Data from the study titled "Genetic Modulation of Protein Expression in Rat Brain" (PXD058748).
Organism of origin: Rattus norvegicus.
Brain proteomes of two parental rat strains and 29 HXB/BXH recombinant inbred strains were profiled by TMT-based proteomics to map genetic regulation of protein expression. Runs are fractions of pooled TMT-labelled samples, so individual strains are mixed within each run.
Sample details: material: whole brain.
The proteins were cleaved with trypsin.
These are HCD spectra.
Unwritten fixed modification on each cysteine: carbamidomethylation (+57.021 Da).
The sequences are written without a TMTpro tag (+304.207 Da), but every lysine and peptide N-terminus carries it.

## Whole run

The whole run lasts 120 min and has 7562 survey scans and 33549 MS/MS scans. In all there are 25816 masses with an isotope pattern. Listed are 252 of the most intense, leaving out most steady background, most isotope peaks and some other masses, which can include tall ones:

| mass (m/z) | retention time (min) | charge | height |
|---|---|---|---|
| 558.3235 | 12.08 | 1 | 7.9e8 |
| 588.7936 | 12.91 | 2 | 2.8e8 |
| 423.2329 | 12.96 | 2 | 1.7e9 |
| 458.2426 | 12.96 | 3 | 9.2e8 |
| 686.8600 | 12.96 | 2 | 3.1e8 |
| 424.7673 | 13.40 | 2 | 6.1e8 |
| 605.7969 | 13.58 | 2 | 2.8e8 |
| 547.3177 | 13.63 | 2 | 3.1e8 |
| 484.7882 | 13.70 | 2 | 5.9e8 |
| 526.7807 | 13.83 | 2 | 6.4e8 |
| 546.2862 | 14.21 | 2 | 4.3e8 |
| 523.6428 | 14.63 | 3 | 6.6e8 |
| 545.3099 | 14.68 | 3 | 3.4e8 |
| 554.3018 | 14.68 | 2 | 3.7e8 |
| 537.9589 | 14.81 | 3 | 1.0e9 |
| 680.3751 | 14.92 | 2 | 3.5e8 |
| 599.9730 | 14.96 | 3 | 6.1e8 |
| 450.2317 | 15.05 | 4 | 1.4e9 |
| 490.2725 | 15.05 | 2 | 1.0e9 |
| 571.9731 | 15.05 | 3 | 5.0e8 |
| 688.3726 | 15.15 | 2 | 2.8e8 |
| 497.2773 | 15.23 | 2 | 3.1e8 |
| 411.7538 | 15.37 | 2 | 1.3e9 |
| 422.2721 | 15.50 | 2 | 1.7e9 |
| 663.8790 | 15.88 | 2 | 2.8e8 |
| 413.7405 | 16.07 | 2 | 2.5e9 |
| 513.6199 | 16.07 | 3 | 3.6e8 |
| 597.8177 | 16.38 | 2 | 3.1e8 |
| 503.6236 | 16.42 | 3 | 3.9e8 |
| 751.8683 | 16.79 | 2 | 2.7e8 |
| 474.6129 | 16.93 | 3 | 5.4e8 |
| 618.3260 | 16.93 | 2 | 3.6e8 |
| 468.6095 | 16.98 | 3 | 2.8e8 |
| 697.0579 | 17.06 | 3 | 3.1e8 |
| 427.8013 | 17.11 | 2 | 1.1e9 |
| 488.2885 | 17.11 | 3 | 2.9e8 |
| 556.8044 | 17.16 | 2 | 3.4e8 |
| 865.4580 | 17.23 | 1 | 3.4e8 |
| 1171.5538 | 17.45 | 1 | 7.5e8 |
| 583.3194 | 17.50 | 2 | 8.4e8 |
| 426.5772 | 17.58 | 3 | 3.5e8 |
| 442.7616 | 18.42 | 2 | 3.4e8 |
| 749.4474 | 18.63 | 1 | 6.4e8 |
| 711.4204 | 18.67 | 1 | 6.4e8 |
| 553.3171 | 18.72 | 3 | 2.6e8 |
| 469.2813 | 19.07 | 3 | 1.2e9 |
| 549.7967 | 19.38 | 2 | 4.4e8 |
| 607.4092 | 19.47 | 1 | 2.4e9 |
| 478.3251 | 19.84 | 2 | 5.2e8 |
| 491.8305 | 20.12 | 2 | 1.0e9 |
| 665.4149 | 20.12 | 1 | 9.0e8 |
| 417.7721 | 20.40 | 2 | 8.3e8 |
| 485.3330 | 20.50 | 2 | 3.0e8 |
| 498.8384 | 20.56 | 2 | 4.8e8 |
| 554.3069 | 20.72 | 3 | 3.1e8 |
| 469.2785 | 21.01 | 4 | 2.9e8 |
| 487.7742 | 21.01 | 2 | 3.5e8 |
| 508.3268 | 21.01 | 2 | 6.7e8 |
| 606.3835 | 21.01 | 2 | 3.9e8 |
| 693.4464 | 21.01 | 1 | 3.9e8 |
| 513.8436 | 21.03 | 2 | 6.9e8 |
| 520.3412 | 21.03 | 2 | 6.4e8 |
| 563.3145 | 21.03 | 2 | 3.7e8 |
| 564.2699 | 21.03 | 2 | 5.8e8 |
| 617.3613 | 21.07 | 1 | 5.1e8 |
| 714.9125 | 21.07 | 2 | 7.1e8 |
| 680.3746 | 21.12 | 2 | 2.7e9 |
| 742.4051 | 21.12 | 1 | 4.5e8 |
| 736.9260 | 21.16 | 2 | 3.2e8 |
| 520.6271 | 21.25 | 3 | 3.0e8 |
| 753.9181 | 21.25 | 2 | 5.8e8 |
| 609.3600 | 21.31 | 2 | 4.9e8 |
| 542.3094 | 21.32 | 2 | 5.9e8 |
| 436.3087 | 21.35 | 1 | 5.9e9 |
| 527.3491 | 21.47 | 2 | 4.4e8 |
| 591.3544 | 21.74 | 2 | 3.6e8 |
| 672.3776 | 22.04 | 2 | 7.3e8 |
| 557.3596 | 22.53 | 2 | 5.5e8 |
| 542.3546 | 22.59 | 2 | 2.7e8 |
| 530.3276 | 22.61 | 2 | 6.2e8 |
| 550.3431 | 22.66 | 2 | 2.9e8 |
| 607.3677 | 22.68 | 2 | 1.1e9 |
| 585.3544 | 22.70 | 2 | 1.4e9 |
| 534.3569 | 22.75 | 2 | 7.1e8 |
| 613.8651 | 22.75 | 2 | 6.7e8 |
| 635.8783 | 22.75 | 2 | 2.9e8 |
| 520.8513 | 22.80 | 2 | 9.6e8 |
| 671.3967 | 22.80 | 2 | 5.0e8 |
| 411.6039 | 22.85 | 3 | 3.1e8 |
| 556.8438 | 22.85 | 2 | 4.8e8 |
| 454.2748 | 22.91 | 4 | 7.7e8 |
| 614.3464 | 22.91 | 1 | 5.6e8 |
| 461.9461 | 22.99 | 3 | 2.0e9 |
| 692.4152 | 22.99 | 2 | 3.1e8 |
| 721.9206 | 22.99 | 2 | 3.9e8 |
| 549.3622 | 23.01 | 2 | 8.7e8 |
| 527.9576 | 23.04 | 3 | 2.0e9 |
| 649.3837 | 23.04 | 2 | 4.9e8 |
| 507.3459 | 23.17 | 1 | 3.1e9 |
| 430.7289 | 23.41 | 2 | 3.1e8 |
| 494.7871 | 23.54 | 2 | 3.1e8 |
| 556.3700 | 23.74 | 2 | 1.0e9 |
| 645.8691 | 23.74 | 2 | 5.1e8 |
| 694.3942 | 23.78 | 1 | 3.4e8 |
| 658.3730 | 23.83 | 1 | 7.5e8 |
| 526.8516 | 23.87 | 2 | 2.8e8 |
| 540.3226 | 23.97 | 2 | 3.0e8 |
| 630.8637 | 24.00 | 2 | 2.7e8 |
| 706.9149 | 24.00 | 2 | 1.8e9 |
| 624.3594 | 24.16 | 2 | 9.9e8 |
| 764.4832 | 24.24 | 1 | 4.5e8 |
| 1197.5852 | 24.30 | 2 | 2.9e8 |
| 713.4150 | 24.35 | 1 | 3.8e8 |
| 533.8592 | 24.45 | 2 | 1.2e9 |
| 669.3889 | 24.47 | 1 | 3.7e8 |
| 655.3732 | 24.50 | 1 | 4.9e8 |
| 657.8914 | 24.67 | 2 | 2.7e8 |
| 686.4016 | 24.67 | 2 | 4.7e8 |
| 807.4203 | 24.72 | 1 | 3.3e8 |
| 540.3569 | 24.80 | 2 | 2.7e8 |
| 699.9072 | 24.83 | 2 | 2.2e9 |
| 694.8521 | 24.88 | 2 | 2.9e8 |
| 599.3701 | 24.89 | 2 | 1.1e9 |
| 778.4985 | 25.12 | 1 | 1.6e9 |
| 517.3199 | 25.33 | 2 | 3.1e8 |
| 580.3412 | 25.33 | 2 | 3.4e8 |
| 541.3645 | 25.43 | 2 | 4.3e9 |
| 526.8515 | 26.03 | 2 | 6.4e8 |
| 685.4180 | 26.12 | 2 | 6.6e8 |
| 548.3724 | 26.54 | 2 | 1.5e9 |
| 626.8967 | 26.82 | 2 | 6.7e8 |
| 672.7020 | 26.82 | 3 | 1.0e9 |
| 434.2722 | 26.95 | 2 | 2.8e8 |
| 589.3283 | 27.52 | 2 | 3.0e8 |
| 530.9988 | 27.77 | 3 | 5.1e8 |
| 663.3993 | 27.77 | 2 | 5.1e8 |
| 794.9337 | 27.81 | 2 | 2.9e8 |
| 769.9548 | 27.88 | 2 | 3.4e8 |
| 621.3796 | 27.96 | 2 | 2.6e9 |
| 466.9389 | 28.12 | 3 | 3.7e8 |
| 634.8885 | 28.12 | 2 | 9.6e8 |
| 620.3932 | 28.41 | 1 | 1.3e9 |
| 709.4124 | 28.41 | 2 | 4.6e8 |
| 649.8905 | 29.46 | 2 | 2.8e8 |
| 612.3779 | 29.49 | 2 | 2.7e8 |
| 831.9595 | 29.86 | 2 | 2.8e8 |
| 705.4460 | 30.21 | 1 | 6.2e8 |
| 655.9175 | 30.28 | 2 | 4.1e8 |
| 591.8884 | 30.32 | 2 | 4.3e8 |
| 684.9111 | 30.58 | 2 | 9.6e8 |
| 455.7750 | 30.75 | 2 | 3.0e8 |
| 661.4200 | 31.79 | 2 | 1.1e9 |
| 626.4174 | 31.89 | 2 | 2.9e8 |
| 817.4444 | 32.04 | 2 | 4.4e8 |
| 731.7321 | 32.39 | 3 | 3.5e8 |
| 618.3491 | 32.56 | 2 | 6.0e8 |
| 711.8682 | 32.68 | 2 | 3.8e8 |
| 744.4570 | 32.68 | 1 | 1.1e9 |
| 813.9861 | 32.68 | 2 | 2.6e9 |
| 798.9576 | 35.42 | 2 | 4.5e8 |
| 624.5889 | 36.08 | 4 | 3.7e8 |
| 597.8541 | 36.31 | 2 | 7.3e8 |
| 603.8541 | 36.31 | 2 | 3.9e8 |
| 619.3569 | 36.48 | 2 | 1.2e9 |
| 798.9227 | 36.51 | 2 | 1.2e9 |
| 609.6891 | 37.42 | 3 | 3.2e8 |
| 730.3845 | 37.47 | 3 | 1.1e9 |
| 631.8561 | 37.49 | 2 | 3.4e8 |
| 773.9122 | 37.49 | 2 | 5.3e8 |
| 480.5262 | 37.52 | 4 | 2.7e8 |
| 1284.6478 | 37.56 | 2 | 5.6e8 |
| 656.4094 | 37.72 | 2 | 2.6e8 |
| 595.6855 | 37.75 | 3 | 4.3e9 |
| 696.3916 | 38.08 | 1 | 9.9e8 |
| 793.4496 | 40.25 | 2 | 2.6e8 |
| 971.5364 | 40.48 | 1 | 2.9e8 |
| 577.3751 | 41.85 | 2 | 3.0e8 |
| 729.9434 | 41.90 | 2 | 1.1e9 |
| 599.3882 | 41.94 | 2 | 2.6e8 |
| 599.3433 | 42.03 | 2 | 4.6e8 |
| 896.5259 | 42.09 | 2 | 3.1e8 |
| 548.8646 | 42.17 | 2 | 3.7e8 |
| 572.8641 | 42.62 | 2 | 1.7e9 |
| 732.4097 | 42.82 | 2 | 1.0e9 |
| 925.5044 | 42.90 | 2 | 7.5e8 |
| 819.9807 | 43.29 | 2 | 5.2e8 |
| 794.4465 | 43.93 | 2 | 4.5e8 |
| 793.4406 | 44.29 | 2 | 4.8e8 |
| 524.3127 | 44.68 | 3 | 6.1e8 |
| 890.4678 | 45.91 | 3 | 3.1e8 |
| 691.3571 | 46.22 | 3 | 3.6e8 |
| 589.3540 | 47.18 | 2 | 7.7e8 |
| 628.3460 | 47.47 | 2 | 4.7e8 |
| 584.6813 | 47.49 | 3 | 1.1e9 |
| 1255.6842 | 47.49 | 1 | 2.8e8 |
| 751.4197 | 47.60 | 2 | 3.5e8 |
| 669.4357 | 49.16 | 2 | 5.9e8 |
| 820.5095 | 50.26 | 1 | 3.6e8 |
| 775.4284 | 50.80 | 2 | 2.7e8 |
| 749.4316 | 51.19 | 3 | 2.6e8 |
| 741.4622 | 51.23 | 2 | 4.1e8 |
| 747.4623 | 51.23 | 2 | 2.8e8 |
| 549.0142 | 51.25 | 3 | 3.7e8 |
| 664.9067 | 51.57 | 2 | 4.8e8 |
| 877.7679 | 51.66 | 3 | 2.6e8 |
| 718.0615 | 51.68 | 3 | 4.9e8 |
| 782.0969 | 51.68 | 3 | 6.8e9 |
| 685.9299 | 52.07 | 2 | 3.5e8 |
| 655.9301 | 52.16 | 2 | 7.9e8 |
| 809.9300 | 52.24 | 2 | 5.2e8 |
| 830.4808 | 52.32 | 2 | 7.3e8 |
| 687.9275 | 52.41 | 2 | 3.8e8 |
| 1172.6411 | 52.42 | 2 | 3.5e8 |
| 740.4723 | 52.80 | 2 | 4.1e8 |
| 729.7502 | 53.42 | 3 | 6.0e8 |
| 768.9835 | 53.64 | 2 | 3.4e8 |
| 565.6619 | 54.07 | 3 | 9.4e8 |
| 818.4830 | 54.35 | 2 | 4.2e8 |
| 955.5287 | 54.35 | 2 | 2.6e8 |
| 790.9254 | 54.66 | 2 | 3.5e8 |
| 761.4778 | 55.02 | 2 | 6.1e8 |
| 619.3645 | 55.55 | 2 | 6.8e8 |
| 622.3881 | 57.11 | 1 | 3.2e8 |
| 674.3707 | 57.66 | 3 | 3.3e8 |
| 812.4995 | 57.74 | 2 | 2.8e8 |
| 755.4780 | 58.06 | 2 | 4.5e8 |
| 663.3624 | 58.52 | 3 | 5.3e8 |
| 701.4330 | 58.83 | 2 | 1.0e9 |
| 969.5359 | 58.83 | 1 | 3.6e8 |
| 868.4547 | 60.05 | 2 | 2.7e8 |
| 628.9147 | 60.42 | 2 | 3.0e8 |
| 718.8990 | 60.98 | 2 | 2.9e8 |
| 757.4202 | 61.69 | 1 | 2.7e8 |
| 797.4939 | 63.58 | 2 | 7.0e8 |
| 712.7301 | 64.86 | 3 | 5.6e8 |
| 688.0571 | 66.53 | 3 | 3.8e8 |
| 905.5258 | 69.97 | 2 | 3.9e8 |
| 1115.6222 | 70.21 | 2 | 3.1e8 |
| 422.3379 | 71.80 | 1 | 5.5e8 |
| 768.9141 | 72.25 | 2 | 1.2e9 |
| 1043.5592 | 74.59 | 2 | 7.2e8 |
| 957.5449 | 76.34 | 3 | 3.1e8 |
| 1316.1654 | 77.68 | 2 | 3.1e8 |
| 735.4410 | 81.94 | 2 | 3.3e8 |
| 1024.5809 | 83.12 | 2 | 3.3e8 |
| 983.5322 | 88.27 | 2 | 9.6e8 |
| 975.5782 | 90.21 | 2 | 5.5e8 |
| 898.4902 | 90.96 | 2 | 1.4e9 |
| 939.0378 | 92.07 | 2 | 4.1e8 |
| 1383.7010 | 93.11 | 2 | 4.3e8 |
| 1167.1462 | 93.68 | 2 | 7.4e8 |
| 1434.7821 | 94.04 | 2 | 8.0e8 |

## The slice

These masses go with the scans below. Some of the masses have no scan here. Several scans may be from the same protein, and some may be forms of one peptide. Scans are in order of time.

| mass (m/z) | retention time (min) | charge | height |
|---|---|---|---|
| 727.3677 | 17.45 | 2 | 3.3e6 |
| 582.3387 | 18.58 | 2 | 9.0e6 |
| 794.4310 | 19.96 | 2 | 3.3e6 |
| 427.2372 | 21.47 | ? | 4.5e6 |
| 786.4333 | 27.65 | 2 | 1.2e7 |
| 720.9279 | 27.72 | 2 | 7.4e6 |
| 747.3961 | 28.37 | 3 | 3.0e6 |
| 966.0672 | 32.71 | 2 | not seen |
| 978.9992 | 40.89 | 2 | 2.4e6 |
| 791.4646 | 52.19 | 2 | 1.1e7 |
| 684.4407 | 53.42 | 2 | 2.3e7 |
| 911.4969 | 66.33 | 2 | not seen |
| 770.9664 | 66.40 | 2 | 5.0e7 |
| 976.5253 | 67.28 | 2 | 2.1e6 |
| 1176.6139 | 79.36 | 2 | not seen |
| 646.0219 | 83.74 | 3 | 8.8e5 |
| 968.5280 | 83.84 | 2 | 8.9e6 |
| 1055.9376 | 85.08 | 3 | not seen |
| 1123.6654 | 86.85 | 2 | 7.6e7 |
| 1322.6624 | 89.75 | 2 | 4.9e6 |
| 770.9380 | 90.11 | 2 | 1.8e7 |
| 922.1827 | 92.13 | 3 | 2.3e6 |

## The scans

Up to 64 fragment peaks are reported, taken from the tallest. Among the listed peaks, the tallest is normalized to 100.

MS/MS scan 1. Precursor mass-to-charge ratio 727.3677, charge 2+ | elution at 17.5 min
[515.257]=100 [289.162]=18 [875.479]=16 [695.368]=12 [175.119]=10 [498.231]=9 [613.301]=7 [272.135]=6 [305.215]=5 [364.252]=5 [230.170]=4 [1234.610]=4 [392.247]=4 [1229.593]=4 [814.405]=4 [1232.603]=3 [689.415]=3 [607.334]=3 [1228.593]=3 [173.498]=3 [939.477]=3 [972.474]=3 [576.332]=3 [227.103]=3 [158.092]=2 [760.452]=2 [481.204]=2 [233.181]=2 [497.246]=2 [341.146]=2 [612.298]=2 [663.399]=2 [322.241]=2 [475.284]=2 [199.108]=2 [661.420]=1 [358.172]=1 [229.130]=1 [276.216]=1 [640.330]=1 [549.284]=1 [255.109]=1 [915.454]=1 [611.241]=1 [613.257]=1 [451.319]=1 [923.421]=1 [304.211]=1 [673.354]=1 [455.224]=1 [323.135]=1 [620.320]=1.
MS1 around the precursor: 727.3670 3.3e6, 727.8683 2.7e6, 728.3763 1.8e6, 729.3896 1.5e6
Top candidate: SM[Oxidation]TLADPENR (confidence 99%)
From: Beta-1-syntrophin (Sntb1, A6HRH8)
Annotated peaks: y1 +R (175.119) | y2 +N (289.162) | y4 +PE (515.257) | y7 +LAD (814.405) | y8 +T (915.454) | b1 +S (392.247) | b3 +M[Oxidation]T (640.330) | b6 +LAD (939.477) | y1-NH3 (158.092) | y2-NH3 (272.135) | y4-H2O (497.246) | y4-NH3 (498.231) | y5-NH3 (613.257) | b2-CH4SO (475.284) | b3-CH4SO (576.332) | b4-CH4SO (689.415) | b5-CH4SO (760.452) | b6-CH4SO (875.479) | a1 (364.252) | precursor-CH4SO^2 (695.368) | int PE-CO (199.108) | int PE (227.103) | int PEN-H2O (323.135) | int PEN (341.146) | tag ion (305.215)

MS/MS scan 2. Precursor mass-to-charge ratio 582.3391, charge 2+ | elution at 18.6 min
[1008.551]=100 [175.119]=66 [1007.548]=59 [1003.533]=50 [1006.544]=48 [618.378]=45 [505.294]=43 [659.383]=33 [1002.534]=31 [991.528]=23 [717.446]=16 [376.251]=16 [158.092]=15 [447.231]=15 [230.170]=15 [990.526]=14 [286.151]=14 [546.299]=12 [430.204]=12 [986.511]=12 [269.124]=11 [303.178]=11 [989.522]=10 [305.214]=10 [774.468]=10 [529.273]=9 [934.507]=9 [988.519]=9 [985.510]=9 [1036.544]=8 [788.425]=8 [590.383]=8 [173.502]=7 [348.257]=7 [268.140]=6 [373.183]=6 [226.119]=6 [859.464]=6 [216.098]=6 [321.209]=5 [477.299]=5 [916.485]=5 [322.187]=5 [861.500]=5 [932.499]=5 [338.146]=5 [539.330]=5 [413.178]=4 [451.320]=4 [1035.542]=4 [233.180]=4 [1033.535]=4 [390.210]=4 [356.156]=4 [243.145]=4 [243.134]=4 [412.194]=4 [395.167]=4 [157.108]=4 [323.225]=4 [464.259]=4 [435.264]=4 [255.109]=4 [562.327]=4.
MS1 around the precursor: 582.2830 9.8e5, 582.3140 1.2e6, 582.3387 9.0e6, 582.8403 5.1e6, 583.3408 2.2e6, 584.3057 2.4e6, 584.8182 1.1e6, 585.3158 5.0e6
Top candidate: AEIVGSQR (confidence 99%)
From: Threonine synthase-like 1 (Thnsl1, E9PTK4)
Annotated peaks: y1 +R (175.119) | y2 +Q (303.178) | y3 +S (390.210) | y4 +G (447.231) | y5 +V (546.299) | y6 +I (659.383) | y7 +E (788.425) | b1 +A (376.251) | b2 +E (505.294) | b3 +I (618.378) | b4 +V (717.446) | b5 +G (774.468) | b6 +S (861.500) | y1-H2O (157.108) | y1-NH3 (158.092) | y2-NH3 (286.151) | y3-NH3 (373.183) | y4-NH3 (430.204) | y5-NH3 (529.273) | a1 (348.257) | a2 (477.299) | a3 (590.383) | tag ion (305.214)

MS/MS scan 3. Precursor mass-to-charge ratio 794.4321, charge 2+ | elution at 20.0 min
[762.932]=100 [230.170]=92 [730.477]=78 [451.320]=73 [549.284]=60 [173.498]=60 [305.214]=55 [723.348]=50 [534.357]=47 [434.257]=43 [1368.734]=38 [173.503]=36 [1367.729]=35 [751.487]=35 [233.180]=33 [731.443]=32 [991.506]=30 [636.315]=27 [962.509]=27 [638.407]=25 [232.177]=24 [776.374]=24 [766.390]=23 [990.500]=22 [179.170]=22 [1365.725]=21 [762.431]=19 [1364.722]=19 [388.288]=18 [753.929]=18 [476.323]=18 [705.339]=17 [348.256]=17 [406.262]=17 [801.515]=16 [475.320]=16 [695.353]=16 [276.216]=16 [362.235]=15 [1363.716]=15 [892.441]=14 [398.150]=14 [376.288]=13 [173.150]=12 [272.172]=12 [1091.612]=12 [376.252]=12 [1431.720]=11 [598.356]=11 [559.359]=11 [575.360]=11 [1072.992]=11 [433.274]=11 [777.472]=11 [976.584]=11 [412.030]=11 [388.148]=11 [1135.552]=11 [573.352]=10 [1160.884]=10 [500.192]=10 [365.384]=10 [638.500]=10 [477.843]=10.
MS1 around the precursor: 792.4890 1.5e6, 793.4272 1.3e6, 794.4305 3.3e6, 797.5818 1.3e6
Top candidate: EDSSAPVM[Oxidation]K (confidence 99%)
From: DIS3-like exonuclease 2 (Dis3l2, A0A0G2K6W6)
Annotated peaks: y1 +K (451.320) | y2 +M[Oxidation] (598.356) | b1 +E (434.257) | b2 +D (549.284) | b3 +S (636.315) | b4 +S (723.348) | b7 +APV (990.500) | y2-CH4SO (534.357) | y4-CH4SO (730.477) | y5-CH4SO (801.515) | b4-H2O (705.339) | b5-H2O (776.374) | a1 (406.262) | a4 (695.353) | a7 (962.509) | precursor-CH4SO^2 (762.431) | tag ion (305.214)

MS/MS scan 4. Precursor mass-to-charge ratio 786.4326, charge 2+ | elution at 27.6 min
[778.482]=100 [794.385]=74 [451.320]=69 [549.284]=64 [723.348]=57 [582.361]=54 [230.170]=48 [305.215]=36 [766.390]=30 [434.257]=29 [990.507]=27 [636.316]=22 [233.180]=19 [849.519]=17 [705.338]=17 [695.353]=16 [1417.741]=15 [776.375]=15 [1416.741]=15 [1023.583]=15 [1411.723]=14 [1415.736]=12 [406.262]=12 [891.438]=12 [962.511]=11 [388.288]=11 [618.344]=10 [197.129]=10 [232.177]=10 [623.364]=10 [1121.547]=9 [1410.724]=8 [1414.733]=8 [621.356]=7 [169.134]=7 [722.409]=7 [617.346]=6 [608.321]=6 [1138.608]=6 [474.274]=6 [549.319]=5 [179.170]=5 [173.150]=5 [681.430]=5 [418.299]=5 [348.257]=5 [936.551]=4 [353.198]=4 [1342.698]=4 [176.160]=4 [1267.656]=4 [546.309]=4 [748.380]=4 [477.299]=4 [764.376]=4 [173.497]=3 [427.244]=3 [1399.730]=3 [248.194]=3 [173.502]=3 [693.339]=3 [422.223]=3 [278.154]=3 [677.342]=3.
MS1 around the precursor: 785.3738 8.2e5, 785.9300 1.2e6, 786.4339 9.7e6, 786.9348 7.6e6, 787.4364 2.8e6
Relative to scan 3, the neutral mass is about 16.00 Da lighter. Recurring here: that scan's b1, b2, b3, b4, b7 and y1. Moved by the same mass: that scan's y2 to 582.361.
Top candidate: EDSSAPVMK (confidence 99%)
From: DIS3-like exonuclease 2 (Dis3l2, A0A0G2K6W6)
Annotated peaks: y1 +K (451.320) | y2 +M (582.361) | y3 +V (681.430) | y4 +P (778.482) | y5 +A (849.519) | y6 +S (936.551) | y7 +S (1023.583) | y8 +D (1138.608) | b1 +E (434.257) | b2 +D (549.284) | b3 +S (636.316) | b4 +S (723.348) | b5 +A (794.385) | b6 +P (891.438) | b7 +V (990.507) | b8 +M (1121.547) | b4-H2O (705.338) | b5-H2O (776.375) | a1 (406.262) | a3 (608.321) | a4 (695.353) | a5 (766.390) | a7 (962.511) | int PV-CO (169.134) | int PV (197.129) | tag ion (305.215)

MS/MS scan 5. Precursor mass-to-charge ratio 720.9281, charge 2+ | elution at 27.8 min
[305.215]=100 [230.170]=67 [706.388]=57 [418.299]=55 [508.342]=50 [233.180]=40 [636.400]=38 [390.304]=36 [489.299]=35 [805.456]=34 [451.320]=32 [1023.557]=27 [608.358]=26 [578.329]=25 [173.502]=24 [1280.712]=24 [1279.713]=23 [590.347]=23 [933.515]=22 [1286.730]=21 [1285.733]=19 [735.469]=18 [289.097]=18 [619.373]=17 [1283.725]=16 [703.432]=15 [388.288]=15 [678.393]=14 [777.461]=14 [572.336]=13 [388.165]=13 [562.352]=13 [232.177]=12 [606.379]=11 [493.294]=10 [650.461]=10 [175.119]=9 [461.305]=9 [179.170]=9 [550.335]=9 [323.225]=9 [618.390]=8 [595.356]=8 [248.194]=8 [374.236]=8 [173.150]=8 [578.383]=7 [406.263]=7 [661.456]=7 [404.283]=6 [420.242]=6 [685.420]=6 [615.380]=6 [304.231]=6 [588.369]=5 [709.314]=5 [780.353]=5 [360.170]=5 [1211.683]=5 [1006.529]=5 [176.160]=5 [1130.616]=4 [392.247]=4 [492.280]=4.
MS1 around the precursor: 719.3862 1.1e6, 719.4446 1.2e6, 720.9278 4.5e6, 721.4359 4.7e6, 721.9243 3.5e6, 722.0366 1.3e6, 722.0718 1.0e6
Top candidate: ICQVQGK (confidence 99%)
From: Protein phosphatase 4 regulatory subunit 3C like 1 (Ppp4r3cl1, A0A8I6AEL7)
Annotated peaks: y1 +K (451.320) | y2 +G (508.342) | y3 +Q (636.400) | y4 +V (735.469) | y6 +CQ (1023.557) | b1 +I (418.299) | b2 +C (578.329) | b3 +Q (706.388) | b4 +V (805.456) | b5 +Q (933.515) | y3-H2O (618.390) | y3-NH3 (619.373) | y6-NH3 (1006.529) | a1 (390.304) | a2 (550.335) | a3 (678.393) | a4 (777.461) | int CQV (388.165) | tag ion (305.215)

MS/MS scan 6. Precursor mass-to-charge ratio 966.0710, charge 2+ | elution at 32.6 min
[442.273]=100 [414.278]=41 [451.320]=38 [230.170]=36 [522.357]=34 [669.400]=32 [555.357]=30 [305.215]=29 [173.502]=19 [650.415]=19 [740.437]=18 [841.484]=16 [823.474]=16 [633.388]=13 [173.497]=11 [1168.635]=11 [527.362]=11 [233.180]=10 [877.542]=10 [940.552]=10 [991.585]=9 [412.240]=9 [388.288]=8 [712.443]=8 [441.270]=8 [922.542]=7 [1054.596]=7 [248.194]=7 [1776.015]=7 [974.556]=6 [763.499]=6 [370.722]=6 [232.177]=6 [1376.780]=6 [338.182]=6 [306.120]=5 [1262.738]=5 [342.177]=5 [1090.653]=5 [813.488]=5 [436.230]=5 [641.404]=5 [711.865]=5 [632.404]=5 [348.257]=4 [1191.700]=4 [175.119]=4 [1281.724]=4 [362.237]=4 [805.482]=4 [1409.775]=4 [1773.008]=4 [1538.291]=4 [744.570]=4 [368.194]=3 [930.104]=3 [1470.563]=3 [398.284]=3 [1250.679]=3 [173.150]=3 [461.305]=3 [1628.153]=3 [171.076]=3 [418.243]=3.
Top candidate: HLNATVNNLQAK (confidence 99%)
From: Protein RUFY3 (Rufy3, Q5FVJ0)
Annotated peaks: y1 +K (451.320) | y2 +A (522.357) | y3 +Q (650.415) | y4 +L (763.499) | y5 +N (877.542) | y6 +N (991.585) | y7 +V (1090.653) | y8 +T (1191.700) | y9 +A (1262.738) | y10 +N (1376.780) | b1 +H (442.273) | b2 +L (555.357) | b3 +N (669.400) | b4 +A (740.437) | b5 +T (841.484) | b6 +V (940.552) | b7 +N (1054.596) | b8 +N (1168.635) | b9 +L (1281.724) | b10 +Q (1409.775) | y3-H2O (632.404) | y3-NH3 (633.388) | y6-NH3 (974.556) | b5-H2O (823.474) | b6-H2O (922.542) | a1 (414.278) | a2 (527.362) | a3 (641.404) | a4 (712.443) | a5 (813.488) | int NNL (342.177) | tag ion (305.215)

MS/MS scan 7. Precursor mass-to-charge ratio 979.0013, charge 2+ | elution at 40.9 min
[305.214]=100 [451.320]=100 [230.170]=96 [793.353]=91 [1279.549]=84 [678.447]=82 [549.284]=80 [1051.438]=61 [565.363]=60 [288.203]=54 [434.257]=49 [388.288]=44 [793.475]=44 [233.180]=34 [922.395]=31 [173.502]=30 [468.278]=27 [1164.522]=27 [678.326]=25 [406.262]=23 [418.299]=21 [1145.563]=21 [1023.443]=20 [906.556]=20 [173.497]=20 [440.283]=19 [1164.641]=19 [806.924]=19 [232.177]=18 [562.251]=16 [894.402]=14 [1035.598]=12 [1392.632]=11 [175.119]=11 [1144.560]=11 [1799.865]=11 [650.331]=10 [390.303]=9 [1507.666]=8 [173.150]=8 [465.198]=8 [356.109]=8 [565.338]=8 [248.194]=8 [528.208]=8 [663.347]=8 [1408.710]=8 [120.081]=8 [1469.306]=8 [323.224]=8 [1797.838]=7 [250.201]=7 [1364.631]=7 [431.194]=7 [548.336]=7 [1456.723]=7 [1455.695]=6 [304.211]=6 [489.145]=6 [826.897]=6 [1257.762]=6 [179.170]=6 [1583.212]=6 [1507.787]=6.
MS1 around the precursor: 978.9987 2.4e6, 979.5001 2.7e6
Top candidate: EDEDEELDLNK (confidence 99%)
From: Wings apart-like protein homolog (Wapl, D4ADT3)
Annotated peaks: y1 +K (451.320) | y2 +N (565.363) | y3 +L (678.447) | y4 +D (793.475) | y5 +L (906.556) | y6 +E (1035.598) | y7 +E (1164.641) | y9 +ED (1408.710) | b1 +E (434.257) | b2 +D (549.284) | b3 +E (678.326) | b4 +D (793.353) | b5 +E (922.395) | b6 +E (1051.438) | b7 +L (1164.522) | b8 +D (1279.549) | b9 +L (1392.632) | y2-NH3 (548.336) | a1 (406.262) | a3 (650.331) | a5 (894.402) | a6 (1023.443) | a9 (1364.631) | int DEDE (489.145) | tag ion (305.214)

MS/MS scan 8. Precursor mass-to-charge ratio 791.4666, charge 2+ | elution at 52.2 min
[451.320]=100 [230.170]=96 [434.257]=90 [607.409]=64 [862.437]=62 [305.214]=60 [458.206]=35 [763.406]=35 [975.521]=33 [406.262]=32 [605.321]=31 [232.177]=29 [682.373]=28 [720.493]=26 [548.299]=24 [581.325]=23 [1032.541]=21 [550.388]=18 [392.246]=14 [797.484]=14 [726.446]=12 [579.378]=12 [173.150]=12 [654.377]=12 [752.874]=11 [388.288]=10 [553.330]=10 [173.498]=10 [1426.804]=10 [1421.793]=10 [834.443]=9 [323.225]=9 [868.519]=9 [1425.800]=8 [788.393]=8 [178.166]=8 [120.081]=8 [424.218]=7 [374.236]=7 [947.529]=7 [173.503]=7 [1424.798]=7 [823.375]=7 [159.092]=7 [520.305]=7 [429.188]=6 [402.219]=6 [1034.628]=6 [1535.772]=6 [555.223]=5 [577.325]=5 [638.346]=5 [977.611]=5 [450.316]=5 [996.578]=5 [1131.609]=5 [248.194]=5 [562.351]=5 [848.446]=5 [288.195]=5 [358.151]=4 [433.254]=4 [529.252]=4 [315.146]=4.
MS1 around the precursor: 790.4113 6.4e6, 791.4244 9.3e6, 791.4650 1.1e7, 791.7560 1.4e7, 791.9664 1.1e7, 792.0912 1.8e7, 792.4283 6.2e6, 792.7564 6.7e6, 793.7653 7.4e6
Top candidate: ENGWAIGVK (confidence 99%)
From: Threonine synthase-like 1 (Thnsl1, E9PTK4)
Annotated peaks: y1 +K (451.320) | y2 +V (550.388) | y3 +G (607.409) | y4 +I (720.493) | y6 +WA (977.611) | y7 +G (1034.628) | b1 +E (434.257) | b2 +N (548.299) | b3 +G (605.321) | b5 +WA (862.437) | b6 +I (975.521) | b7 +G (1032.541) | b8 +V (1131.609) | a1 (406.262) | a2 (520.305) | a3 (577.325) | a5 (834.443) | a6 (947.529) | int GWA (315.146) | int NGW (358.151) | int NGWA (429.188) | immonium W (159.092) | tag ion (305.214)

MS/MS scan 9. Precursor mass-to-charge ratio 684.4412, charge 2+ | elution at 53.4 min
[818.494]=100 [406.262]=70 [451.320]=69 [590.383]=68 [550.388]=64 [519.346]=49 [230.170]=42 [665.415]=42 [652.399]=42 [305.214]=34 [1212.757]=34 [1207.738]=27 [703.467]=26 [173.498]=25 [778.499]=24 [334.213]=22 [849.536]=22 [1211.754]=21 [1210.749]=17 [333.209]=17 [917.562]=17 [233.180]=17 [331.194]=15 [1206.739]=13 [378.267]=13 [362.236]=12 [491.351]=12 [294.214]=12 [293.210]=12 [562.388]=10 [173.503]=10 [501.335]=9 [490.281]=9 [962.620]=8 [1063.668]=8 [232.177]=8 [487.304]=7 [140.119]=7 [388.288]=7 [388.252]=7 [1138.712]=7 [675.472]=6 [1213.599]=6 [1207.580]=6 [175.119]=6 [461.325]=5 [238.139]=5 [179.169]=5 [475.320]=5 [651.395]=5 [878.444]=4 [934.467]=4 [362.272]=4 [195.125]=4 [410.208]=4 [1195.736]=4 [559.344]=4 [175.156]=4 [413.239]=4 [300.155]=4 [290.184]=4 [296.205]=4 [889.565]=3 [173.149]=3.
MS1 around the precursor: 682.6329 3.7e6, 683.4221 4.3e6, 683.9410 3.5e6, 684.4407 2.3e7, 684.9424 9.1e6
Top candidate: TLALDVK (confidence 99%)
From: Similar to nuclear receptor coactivator 7 (Predicted), isoform CRA_b (RGD1566426_predicted, A6JUS2)
Annotated peaks: y1 +K (451.320) | y2 +V (550.388) | y3 +D (665.415) | y4 +L (778.499) | y5 +A (849.536) | y6 +L (962.620) | b1 +T (406.262) | b2 +L (519.346) | b3 +A (590.383) | b4 +L (703.467) | b5 +D (818.494) | b6 +V (917.562) | b2-H2O (501.335) | a1 (378.267) | a2 (491.351) | a3 (562.388) | a4 (675.472) | a6 (889.565) | int ALD (300.155) | int LALD (413.239) | tag ion (305.214)

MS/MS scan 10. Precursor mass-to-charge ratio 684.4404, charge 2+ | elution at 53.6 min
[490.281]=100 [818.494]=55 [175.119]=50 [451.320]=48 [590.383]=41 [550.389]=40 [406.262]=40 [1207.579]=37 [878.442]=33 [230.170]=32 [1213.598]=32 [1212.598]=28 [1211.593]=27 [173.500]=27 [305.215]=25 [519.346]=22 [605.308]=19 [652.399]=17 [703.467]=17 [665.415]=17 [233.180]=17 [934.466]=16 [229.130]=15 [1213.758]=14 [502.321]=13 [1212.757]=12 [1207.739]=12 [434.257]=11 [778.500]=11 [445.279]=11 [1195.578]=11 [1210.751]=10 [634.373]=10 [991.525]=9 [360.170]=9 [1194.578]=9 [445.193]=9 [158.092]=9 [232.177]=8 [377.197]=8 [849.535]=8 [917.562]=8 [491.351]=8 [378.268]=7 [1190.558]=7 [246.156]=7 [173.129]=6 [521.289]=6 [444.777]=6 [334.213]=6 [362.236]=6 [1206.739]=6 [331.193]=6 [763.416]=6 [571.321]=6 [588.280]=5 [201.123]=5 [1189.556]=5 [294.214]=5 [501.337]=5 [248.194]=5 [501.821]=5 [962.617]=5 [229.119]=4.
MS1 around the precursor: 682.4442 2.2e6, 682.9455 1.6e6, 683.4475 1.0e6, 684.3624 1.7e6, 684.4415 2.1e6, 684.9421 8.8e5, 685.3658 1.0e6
The same precursor as scan 9 and at about the same time. The peaks in common include scan 9's b5, b6, y1, y2, y3, y4, y5 and y6.
Top candidate: TLALDVK (confidence 99%)
From: Similar to nuclear receptor coactivator 7 (Predicted), isoform CRA_b (RGD1566426_predicted, A6JUS2)
Annotated peaks: y1 +K (451.320) | y2 +V (550.389) | y3 +D (665.415) | y4 +L (778.500) | y5 +A (849.535) | y6 +L (962.617) | b1 +T (406.262) | b2 +L (519.346) | b3 +A (590.383) | b4 +L (703.467) | b5 +D (818.494) | b6 +V (917.562) | b2-H2O (501.337) | a1 (378.268) | a2 (491.351) | tag ion (305.215)

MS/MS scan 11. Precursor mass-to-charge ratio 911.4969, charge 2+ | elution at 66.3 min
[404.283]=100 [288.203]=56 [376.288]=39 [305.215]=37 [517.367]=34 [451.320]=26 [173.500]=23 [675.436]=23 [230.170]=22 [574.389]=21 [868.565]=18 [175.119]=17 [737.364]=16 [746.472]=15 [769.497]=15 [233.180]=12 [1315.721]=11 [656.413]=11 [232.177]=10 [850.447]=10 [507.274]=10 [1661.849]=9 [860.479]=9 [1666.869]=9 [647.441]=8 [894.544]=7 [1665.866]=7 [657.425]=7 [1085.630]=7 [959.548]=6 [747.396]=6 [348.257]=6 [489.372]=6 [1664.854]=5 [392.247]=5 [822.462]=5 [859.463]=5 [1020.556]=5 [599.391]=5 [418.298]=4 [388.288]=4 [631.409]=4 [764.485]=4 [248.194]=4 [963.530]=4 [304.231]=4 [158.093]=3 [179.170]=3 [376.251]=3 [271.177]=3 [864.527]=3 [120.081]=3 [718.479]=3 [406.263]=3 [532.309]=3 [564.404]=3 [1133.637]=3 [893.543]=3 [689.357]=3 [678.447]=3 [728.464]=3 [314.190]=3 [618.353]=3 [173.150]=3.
Top candidate: SDTELLGLSAQDLR (confidence 99%)
From: [histone H3]-trimethyl-L-lysine(4) demethylase (Kdm5c, A0ABK0LYB6)
Annotated peaks: y1 +R (175.119) | y2 +L (288.203) | y6 (689.357) | y8 +GL (859.463) | y10 +LL (1085.630) | y12 +TE (1315.721) | b1 +S (392.247) | b2 +D (507.274) | b4 +TE (737.364) | b5 +L (850.447) | b6 +L (963.530) | b7 +G (1020.556) | b8 +L (1133.637) | y1-NH3 (158.093) | y2-NH3 (271.177) | tag ion (305.215)

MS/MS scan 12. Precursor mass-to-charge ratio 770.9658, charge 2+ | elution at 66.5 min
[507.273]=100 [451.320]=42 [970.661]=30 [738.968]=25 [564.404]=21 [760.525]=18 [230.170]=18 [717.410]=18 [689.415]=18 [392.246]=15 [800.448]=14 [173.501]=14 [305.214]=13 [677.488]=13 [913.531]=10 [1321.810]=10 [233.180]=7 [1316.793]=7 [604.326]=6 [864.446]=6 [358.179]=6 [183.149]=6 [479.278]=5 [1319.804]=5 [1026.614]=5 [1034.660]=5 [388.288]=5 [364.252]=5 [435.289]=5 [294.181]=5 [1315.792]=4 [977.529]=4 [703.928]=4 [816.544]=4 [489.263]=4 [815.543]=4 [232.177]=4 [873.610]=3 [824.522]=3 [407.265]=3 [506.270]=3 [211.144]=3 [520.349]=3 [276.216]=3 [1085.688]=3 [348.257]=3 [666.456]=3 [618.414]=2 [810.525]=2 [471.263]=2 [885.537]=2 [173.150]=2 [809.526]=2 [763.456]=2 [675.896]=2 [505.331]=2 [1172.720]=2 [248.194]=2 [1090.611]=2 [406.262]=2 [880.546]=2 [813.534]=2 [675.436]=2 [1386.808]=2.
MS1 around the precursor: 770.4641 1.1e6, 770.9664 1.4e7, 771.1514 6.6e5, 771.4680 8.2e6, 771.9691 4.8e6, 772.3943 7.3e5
Top candidate: SDPIM[Oxidation]LLK (confidence 99%)
From: Pyruvate dehydrogenase E1 component subunit alpha, somatic form, mitochondrial (Pdha1, P26284)
Annotated peaks: y1 +K (451.320) | y2 +L (564.404) | y3 +L (677.488) | y4 +M[Oxidation] (824.522) | y6 +PI (1034.660) | b1 +S (392.246) | b2 +D (507.273) | b3 +P (604.326) | b4 +I (717.410) | b5 +M[Oxidation] (864.446) | b6 +L (977.529) | b7 +L (1090.611) | y4-CH4SO (760.525) | y5-CH4SO (873.610) | y6-CH4SO (970.661) | y7-CH4SO (1085.688) | b2-H2O (489.263) | b5-CH4SO (800.448) | b6-CH4SO (913.531) | b7-CH4SO (1026.614) | a1 (364.252) | a2 (479.278) | a4 (689.415) | precursor-CH4SO^2 (738.968) | int PI-CO (183.149) | int PI (211.144) | int PIM[Oxidation] (358.179) | int PIM[Oxidation]L (471.263) | tag ion (305.214)

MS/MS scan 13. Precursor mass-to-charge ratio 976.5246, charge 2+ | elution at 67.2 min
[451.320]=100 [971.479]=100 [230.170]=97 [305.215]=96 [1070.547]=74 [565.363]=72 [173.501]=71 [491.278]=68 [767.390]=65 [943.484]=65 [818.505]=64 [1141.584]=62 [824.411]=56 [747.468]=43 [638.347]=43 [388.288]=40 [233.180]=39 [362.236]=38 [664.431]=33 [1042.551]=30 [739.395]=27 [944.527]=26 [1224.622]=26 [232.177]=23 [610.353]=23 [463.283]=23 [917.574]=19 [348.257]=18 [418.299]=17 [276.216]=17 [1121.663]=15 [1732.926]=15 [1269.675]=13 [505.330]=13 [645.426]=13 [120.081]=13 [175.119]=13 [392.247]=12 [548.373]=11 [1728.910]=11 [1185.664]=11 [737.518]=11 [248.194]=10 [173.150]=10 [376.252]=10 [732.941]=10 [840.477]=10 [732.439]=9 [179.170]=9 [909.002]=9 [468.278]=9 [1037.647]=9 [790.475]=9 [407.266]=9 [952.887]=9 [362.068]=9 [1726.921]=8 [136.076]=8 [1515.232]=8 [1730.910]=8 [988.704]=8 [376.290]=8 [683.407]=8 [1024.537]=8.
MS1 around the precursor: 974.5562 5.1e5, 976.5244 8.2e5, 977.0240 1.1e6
Top candidate: GEFEGFVAM[Oxidation]VNK (confidence 99%)
From: Dipeptidyl peptidase 3 (Dpp3, O55096)
Annotated peaks: y1 +K (451.320) | y2 +N (565.363) | y3 +V (664.431) | y8 (1185.664) | b1 +G (362.236) | b2 +E (491.278) | b3 +F (638.347) | b4 +E (767.390) | b5 +G (824.411) | b6 +F (971.479) | b7 +V (1070.547) | b8 +A (1141.584) | y4-CH4SO (747.468) | y5-CH4SO (818.505) | y6-CH4SO (917.574) | y8-CH4SO (1121.663) | b9-CH4SO (1224.622) | a2 (463.283) | a3 (610.353) | a4 (739.395) | a6 (943.484) | a7 (1042.551) | precursor-CH4SO^2 (944.527) | immonium F (120.081) | tag ion (305.215)

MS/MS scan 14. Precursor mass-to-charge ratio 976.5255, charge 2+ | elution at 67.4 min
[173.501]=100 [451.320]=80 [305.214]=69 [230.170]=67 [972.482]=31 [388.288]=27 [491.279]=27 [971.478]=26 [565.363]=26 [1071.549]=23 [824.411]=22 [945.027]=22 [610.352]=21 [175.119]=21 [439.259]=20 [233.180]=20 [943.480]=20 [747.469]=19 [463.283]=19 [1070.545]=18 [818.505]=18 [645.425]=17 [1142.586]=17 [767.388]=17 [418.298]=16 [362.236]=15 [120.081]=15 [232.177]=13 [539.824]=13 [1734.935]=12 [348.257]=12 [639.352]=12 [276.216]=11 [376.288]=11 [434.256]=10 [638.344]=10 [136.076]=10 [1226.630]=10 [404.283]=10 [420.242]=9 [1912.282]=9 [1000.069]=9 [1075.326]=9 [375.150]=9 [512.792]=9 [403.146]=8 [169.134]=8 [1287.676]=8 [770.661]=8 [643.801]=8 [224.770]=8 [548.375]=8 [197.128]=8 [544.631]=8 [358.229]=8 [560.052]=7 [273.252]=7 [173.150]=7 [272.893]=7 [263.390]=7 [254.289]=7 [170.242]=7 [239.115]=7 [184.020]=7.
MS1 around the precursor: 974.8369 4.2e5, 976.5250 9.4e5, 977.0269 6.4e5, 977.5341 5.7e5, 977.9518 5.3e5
Same precursor as scan 13 and at about the same time. Recurring here: that scan's b2, b3, b4, b5, b6, b7, y1 and y2.
Top candidate: GEFEGFVAM[Oxidation]VNK (confidence 99%)
From: Dipeptidyl peptidase 3 (Dpp3, O55096)
Annotated peaks: y1 +K (451.320) | y2 +N (565.363) | b1 +G (362.236) | b2 +E (491.279) | b3 +F (638.344) | b4 +E (767.388) | b5 +G (824.411) | b6 +F (971.478) | b7 +V (1070.545) | y4-CH4SO (747.469) | y5-CH4SO (818.505) | a2 (463.283) | a3 (610.352) | a6 (943.480) | immonium F (120.081) | tag ion (305.214) | b6 M+1 (972.482) | b7 M+1 (1071.549)

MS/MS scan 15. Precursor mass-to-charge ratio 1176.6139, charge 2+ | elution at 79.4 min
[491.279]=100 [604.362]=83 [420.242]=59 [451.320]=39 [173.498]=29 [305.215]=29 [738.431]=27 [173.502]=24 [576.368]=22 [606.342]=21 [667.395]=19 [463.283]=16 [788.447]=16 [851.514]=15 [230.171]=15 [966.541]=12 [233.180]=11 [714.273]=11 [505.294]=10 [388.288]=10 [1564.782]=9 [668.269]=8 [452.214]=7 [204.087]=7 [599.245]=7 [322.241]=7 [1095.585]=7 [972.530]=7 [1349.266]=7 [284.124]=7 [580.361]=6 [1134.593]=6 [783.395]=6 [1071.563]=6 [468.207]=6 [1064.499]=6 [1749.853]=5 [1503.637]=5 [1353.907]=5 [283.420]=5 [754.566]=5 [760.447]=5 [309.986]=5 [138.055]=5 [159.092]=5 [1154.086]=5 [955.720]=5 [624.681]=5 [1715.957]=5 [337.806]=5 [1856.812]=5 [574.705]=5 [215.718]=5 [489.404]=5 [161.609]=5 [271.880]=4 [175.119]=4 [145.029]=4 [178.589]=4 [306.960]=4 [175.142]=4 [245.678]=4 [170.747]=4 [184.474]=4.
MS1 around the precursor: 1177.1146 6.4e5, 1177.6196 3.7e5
Top candidate: DALPSPGEWEDLASEK (confidence 99%)
From: Similar to nuclear receptor coactivator 7 (Predicted), isoform CRA_b (RGD1566426_predicted, A6JUS2)
Annotated peaks: y1 +K (451.320) | y2 +E (580.361) | y3 +S (667.395) | y4 +A (738.431) | y5 +L (851.514) | y6 +D (966.541) | y7 +E (1095.585) | y11 (1564.782) | b1 +D (420.242) | b2 +A (491.279) | b3 +L (604.362) | b5 +PS (788.447) | b8 +PGE (1071.563) | a2 (463.283) | a3 (576.368) | a5 (760.447) | int PGE (284.124) | int PSPGE (468.207) | int PGEWE (599.245) | int PGEWED (714.273) | immonium W (159.092) | tag ion (305.215)

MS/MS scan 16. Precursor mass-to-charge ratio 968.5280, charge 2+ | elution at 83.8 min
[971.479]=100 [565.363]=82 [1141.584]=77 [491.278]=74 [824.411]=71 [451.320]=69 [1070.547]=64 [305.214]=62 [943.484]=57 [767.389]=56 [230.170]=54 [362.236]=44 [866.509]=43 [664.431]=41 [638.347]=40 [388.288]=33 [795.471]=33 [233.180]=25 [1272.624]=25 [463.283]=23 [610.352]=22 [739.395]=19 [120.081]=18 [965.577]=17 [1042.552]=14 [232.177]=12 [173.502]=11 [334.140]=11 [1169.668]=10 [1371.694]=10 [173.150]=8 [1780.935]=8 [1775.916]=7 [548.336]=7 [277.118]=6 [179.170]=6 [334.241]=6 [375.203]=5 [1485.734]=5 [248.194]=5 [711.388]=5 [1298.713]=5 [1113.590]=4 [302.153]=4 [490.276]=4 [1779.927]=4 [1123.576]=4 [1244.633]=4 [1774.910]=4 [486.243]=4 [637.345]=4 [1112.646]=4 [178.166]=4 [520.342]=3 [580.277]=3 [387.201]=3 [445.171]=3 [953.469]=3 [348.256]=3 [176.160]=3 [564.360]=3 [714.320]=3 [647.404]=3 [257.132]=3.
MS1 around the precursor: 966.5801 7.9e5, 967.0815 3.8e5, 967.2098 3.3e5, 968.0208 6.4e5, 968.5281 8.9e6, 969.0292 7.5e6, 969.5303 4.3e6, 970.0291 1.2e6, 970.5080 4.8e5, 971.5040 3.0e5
Compared with scan 13, the neutral mass is about 15.99 Da lighter. Recurring here: that scan's b4, b5, b6, b7, b8, y1, y2 and y3. Moved by the same mass: that scan's y8 to 1169.668.
Top candidate: GEFEGFVAMVNK (confidence 99%)
From: Dipeptidyl peptidase 3 (Dpp3, O55096)
Annotated peaks: y1 +K (451.320) | y2 +N (565.363) | y3 +V (664.431) | y4 +M (795.471) | y5 +A (866.509) | y6 +V (965.577) | y7 +F (1112.646) | y8 +G (1169.668) | y9 +E (1298.713) | b1 +G (362.236) | b2 +E (491.278) | b3 +F (638.347) | b4 +E (767.389) | b5 +G (824.411) | b6 +F (971.479) | b7 +V (1070.547) | b8 +A (1141.584) | b9 +M (1272.624) | b10 +V (1371.694) | b11 +N (1485.734) | y2-NH3 (548.336) | y3-NH3 (647.404) | b6-H2O (953.469) | b8-H2O (1123.576) | a1 (334.241) | a2 (463.283) | a3 (610.352) | a4 (739.395) | a6 (943.484) | a7 (1042.552) | a8 (1113.590) | a9 (1244.633) | int EF (277.118) | int VAM (302.153) | int FEG (334.140) | int GFVA (375.203) | immonium F (120.081) | tag ion (305.214)

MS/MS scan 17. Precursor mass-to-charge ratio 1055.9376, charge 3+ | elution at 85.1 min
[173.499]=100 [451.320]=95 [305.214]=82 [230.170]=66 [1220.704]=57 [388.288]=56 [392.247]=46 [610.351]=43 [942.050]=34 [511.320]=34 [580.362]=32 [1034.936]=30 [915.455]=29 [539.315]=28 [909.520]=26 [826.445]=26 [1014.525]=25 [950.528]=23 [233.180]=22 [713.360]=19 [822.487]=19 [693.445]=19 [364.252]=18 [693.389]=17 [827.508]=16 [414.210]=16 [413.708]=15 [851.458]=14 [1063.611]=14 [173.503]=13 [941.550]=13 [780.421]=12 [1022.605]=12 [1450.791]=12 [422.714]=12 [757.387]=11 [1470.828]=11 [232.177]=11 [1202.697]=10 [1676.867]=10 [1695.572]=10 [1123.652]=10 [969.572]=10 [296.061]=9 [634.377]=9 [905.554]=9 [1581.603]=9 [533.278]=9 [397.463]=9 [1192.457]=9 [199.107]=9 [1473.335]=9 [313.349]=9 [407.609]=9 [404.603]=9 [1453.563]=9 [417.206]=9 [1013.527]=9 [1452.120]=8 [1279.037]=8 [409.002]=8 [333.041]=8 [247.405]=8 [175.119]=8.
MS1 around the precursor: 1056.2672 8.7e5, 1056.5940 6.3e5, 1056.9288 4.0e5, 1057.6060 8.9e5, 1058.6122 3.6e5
Top candidate: SFAM[Oxidation]SAVITEGVKPTLSELEK (confidence 99%)
From: Transcription elongation factor SPT5 (Supt5h, A0A1W2Q689)
Annotated peaks: y1 +K (451.320) | y2 +E (580.362) | y3 +L (693.445) | y4 +E (822.487) | y5 +S (909.520) | y6 +L (1022.605) | y7 +T (1123.652) | y8 +P (1220.704) | y12^2 (969.572) | b1 +S (392.247) | b2 +F (539.315) | b3 +A (610.351) | b4 +M[Oxidation] (757.387) | b6 +SA (915.455) | b7 +V (1014.525) | y8-H2O (1202.697) | b4-CH4SO (693.389) | b5-CH4SO (780.421) | b6-CH4SO (851.458) | b7-CH4SO (950.528) | b8-CH4SO (1063.611) | a1 (364.252) | a2 (511.320) | tag ion (305.214)

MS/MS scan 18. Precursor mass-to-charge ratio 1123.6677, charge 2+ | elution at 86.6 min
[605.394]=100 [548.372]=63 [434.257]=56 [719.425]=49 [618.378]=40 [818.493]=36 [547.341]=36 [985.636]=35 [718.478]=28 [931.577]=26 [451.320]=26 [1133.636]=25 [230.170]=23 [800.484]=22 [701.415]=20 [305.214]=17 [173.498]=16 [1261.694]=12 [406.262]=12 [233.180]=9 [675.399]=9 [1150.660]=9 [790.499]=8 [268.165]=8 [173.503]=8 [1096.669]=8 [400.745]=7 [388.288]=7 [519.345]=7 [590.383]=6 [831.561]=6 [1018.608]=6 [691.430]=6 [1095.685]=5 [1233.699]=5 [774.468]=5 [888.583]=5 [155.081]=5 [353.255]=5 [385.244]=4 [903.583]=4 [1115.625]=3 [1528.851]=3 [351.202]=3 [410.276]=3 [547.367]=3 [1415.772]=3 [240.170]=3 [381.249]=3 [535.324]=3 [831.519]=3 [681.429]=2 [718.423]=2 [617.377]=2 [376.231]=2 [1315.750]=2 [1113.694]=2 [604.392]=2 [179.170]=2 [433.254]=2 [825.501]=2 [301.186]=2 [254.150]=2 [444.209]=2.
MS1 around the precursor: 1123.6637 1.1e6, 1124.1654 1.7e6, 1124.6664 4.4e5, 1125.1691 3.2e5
Top candidate: ELATVLSDQPGLLGPK (confidence 99%)
From: Nck-associated protein 1 (Nckap1, P55161)
Annotated peaks: y1 +K (451.320) | y2 +P (548.372) | y3 +G (605.394) | y4 +L (718.478) | y5 +L (831.561) | y6 +G (888.583) | y7 +P (985.636) | y8 +Q (1113.694) | y10 +SD (1315.750) | b1 +E (434.257) | b2 +L (547.341) | b3 +A (618.378) | b4 +T (719.425) | b5 +V (818.493) | b6 +L (931.577) | b7 +S (1018.608) | b8 +D (1133.636) | b9 +Q (1261.694) | b11 +PG (1415.772) | b12 +L (1528.851) | y8-NH3 (1096.669) | b4-H2O (701.415) | b5-H2O (800.484) | b8-H2O (1115.625) | a1 (406.262) | a2 (519.345) | a3 (590.383) | a4 (691.430) | a5 (790.499) | a6 (903.583) | a9 (1233.699) | int PG (155.081) | int PGL (268.165) | int PGLL (381.249) | int LATV (385.244) | int LSDQ (444.209) | int PGLLGP (535.324) | tag ion (305.214)

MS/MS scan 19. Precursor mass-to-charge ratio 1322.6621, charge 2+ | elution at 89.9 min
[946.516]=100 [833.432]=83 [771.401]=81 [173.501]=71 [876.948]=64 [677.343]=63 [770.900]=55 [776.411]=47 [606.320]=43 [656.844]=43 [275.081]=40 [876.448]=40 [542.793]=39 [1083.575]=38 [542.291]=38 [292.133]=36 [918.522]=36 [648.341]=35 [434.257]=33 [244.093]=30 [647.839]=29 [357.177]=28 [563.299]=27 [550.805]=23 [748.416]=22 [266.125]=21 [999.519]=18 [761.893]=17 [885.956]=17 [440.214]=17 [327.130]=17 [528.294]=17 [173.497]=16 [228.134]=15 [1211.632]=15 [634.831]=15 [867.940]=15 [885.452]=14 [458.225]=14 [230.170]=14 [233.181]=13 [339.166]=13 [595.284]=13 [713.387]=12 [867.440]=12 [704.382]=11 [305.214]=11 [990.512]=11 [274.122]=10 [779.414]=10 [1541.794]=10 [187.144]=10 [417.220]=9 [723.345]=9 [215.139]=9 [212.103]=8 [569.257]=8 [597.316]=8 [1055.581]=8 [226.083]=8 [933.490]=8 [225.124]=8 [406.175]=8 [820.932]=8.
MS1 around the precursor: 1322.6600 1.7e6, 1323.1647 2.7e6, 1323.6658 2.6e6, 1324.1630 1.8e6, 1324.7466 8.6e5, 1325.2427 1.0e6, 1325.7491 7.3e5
Top candidate: EENVGLHQTLDQTLNELNCI (confidence 99%)
From: Tropomyosin alpha-4 chain (Tpm4, P09495)
Annotated peaks: y2 +CI (292.133) | y3 +N (406.175) | b1 +E (434.257) | b2 +E (563.299) | b3 +N (677.343) | b4 +V (776.411) | b5 +G (833.432) | b6 +L (946.516) | b7 +H (1083.575) | b8 +Q (1211.632) | b10^2 +TL (713.387) | b11^2 +D (770.900) | b13^2 +QT (885.452) | y2-H2O (274.122) | b10-H2O^2 (704.382) | b11-H2O^2 (761.893) | b13-H2O^2 (876.448) | b14-NH3^2 (933.490) | b15-NH3^2 (990.512) | a4 (748.416) | a6 (918.522) | a7 (1055.581) | int TL-CO (187.144) | int TL (215.139) | int EN-H2O (226.083) | int LN (228.134) | int EN (244.093) | int HQ (266.125) | int NC (275.081) | int LDQ (357.177) | int QTLD (458.225) | tag ion (305.214) | b11^2 M+1 (771.401) | b13-H2O^2 M+1 (876.948) | b13^2 M+1 (885.956)

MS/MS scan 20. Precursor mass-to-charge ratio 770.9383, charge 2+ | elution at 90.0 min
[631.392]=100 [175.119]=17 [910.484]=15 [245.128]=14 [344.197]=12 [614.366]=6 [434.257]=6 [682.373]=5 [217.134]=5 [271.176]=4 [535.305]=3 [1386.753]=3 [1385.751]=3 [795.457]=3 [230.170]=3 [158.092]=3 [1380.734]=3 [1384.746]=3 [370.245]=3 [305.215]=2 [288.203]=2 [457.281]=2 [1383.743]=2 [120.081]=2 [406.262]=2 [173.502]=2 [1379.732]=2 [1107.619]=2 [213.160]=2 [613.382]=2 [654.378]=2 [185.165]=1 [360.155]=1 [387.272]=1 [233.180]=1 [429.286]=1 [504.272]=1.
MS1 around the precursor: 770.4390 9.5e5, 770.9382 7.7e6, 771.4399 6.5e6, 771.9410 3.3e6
Top candidate: ETFLDPFVLR (confidence 99%)
From: Receptor-type tyrosine-protein phosphatase gamma (Ptprg, F1LP13)
Annotated peaks: y1 +R (175.119) | y2 +L (288.203) | y3 +V (387.272) | y5 +PF (631.392) | y9 (1107.619) | b1 +E (434.257) | b2 +T (535.305) | b3 +F (682.373) | b4 +L (795.457) | b5 +D (910.484) | y1-NH3 (158.092) | y2-NH3 (271.176) | y3-NH3 (370.245) | y5-NH3 (614.366) | a1 (406.262) | a3 (654.378) | int VL-CO (185.165) | int VL (213.160) | int PF-CO (217.134) | int PF (245.128) | int PFV (344.197) | int DPF (360.155) | int PFVL (457.281) | immonium F (120.081) | tag ion (305.215)

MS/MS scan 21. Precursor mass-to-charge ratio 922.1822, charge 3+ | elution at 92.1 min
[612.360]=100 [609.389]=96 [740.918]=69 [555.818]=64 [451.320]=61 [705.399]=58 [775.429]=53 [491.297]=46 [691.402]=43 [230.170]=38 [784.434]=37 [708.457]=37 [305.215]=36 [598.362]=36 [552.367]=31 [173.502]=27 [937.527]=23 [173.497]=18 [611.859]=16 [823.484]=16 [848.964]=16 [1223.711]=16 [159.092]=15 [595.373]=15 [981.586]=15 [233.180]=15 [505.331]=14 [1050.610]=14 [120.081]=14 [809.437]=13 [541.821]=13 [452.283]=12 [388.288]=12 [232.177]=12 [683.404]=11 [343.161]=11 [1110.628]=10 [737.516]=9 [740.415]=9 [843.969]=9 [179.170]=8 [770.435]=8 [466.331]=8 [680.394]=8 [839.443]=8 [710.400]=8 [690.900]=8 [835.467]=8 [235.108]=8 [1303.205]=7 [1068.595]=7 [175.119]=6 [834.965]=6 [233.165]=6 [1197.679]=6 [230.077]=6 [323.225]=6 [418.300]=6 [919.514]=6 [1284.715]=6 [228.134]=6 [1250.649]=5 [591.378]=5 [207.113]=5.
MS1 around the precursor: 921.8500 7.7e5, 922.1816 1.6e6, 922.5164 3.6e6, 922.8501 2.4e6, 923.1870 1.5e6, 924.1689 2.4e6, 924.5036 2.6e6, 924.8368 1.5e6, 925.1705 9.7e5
Top candidate: KEDELWASFLNDVGTK (confidence 99%)
From: Craniofacial development protein 1 (Cfdp1, Q75UQ2)
Annotated peaks: y1 +K (451.320) | y2 +T (552.367) | y3 +G (609.389) | y4 +V (708.457) | y5 +D (823.484) | y6 +N (937.527) | y7 +L (1050.610) | y8 +F (1197.679) | y9 +S (1284.715) | b1 +K (737.516) | b3 +ED (981.586) | b3^2 (491.297) | b4 +E (1110.628) | b4^2 (555.818) | b5 +L (1223.711) | b5^2 (612.360) | b6^2 +W (705.399) | b7^2 +A (740.918) | b8^2 +S (784.434) | y3-H2O (591.378) | y6-H2O (919.514) | b8-H2O^2 (775.429) | b9-H2O^2 (848.964) | int SF-CO (207.113) | int LN (228.134) | int ND (230.077) | int SF (235.108) | int LND (343.161) | immonium F (120.081) | immonium W (159.092) | tag ion (305.215)

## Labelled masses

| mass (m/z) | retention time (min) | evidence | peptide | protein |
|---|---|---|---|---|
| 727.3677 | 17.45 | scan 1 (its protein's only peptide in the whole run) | SM[Oxidation]TLADPENR | Sntb1 (rests on one peptide) |
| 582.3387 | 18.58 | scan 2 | AEIVGSQR | Thnsl1 |
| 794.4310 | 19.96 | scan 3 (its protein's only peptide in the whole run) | EDSSAPVM[Oxidation]K | Dis3l2 (rests on one peptide) |
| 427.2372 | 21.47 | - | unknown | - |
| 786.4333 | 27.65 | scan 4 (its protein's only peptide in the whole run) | EDSSAPVMK | Dis3l2 (rests on one peptide) |
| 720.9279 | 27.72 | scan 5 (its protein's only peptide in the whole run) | ICQVQGK | Ppp4r3cl1 (rests on one peptide) |
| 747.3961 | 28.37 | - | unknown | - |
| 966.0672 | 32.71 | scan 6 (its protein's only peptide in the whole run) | HLNATVNNLQAK | Rufy3 (rests on one peptide) |
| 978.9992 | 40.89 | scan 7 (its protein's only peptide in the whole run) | EDEDEELDLNK | Wapl (rests on one peptide) |
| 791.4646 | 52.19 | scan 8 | ENGWAIGVK | Thnsl1 |
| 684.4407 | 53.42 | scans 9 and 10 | TLALDVK | Similar to nuclear receptor coactivator 7 (Predicted), isoform CRA_b (A6JUS2) |
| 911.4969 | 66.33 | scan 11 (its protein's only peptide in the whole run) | SDTELLGLSAQDLR | Kdm5c (rests on one peptide) |
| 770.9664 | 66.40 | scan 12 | SDPIM[Oxidation]LLK | Pdha1 |
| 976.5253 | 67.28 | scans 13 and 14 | GEFEGFVAM[Oxidation]VNK | Dpp3 |
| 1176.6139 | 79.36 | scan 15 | DALPSPGEWEDLASEK | Similar to nuclear receptor coactivator 7 (Predicted), isoform CRA_b (A6JUS2) |
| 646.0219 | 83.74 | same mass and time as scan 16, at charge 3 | GEFEGFVAMVNK | Dpp3 |
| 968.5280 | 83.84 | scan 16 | GEFEGFVAMVNK | Dpp3 |
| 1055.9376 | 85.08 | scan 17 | SFAM[Oxidation]SAVITEGVKPTLSELEK | Supt5h |
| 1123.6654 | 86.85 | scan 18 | ELATVLSDQPGLLGPK | Nckap1 |
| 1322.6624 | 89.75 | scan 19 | EENVGLHQTLDQTLNELNCI | Tpm4 |
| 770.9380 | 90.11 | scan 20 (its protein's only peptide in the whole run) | ETFLDPFVLR | Ptprg (rests on one peptide) |
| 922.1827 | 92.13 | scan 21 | KEDELWASFLNDVGTK | Cfdp1 |

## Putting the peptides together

- Scans 2 and 8: 2 peptides of Threonine synthase-like 1 (Thnsl1, E9PTK4). These scans cover residues 418-434 of its 745 residues.
- Scans 9, 10 and 15: 2 peptides of Similar to nuclear receptor coactivator 7 (Predicted), isoform CRA_b (RGD1566426_predicted, A6JUS2). These scans cover residues 187-202 and 225-231 of its 829 residues.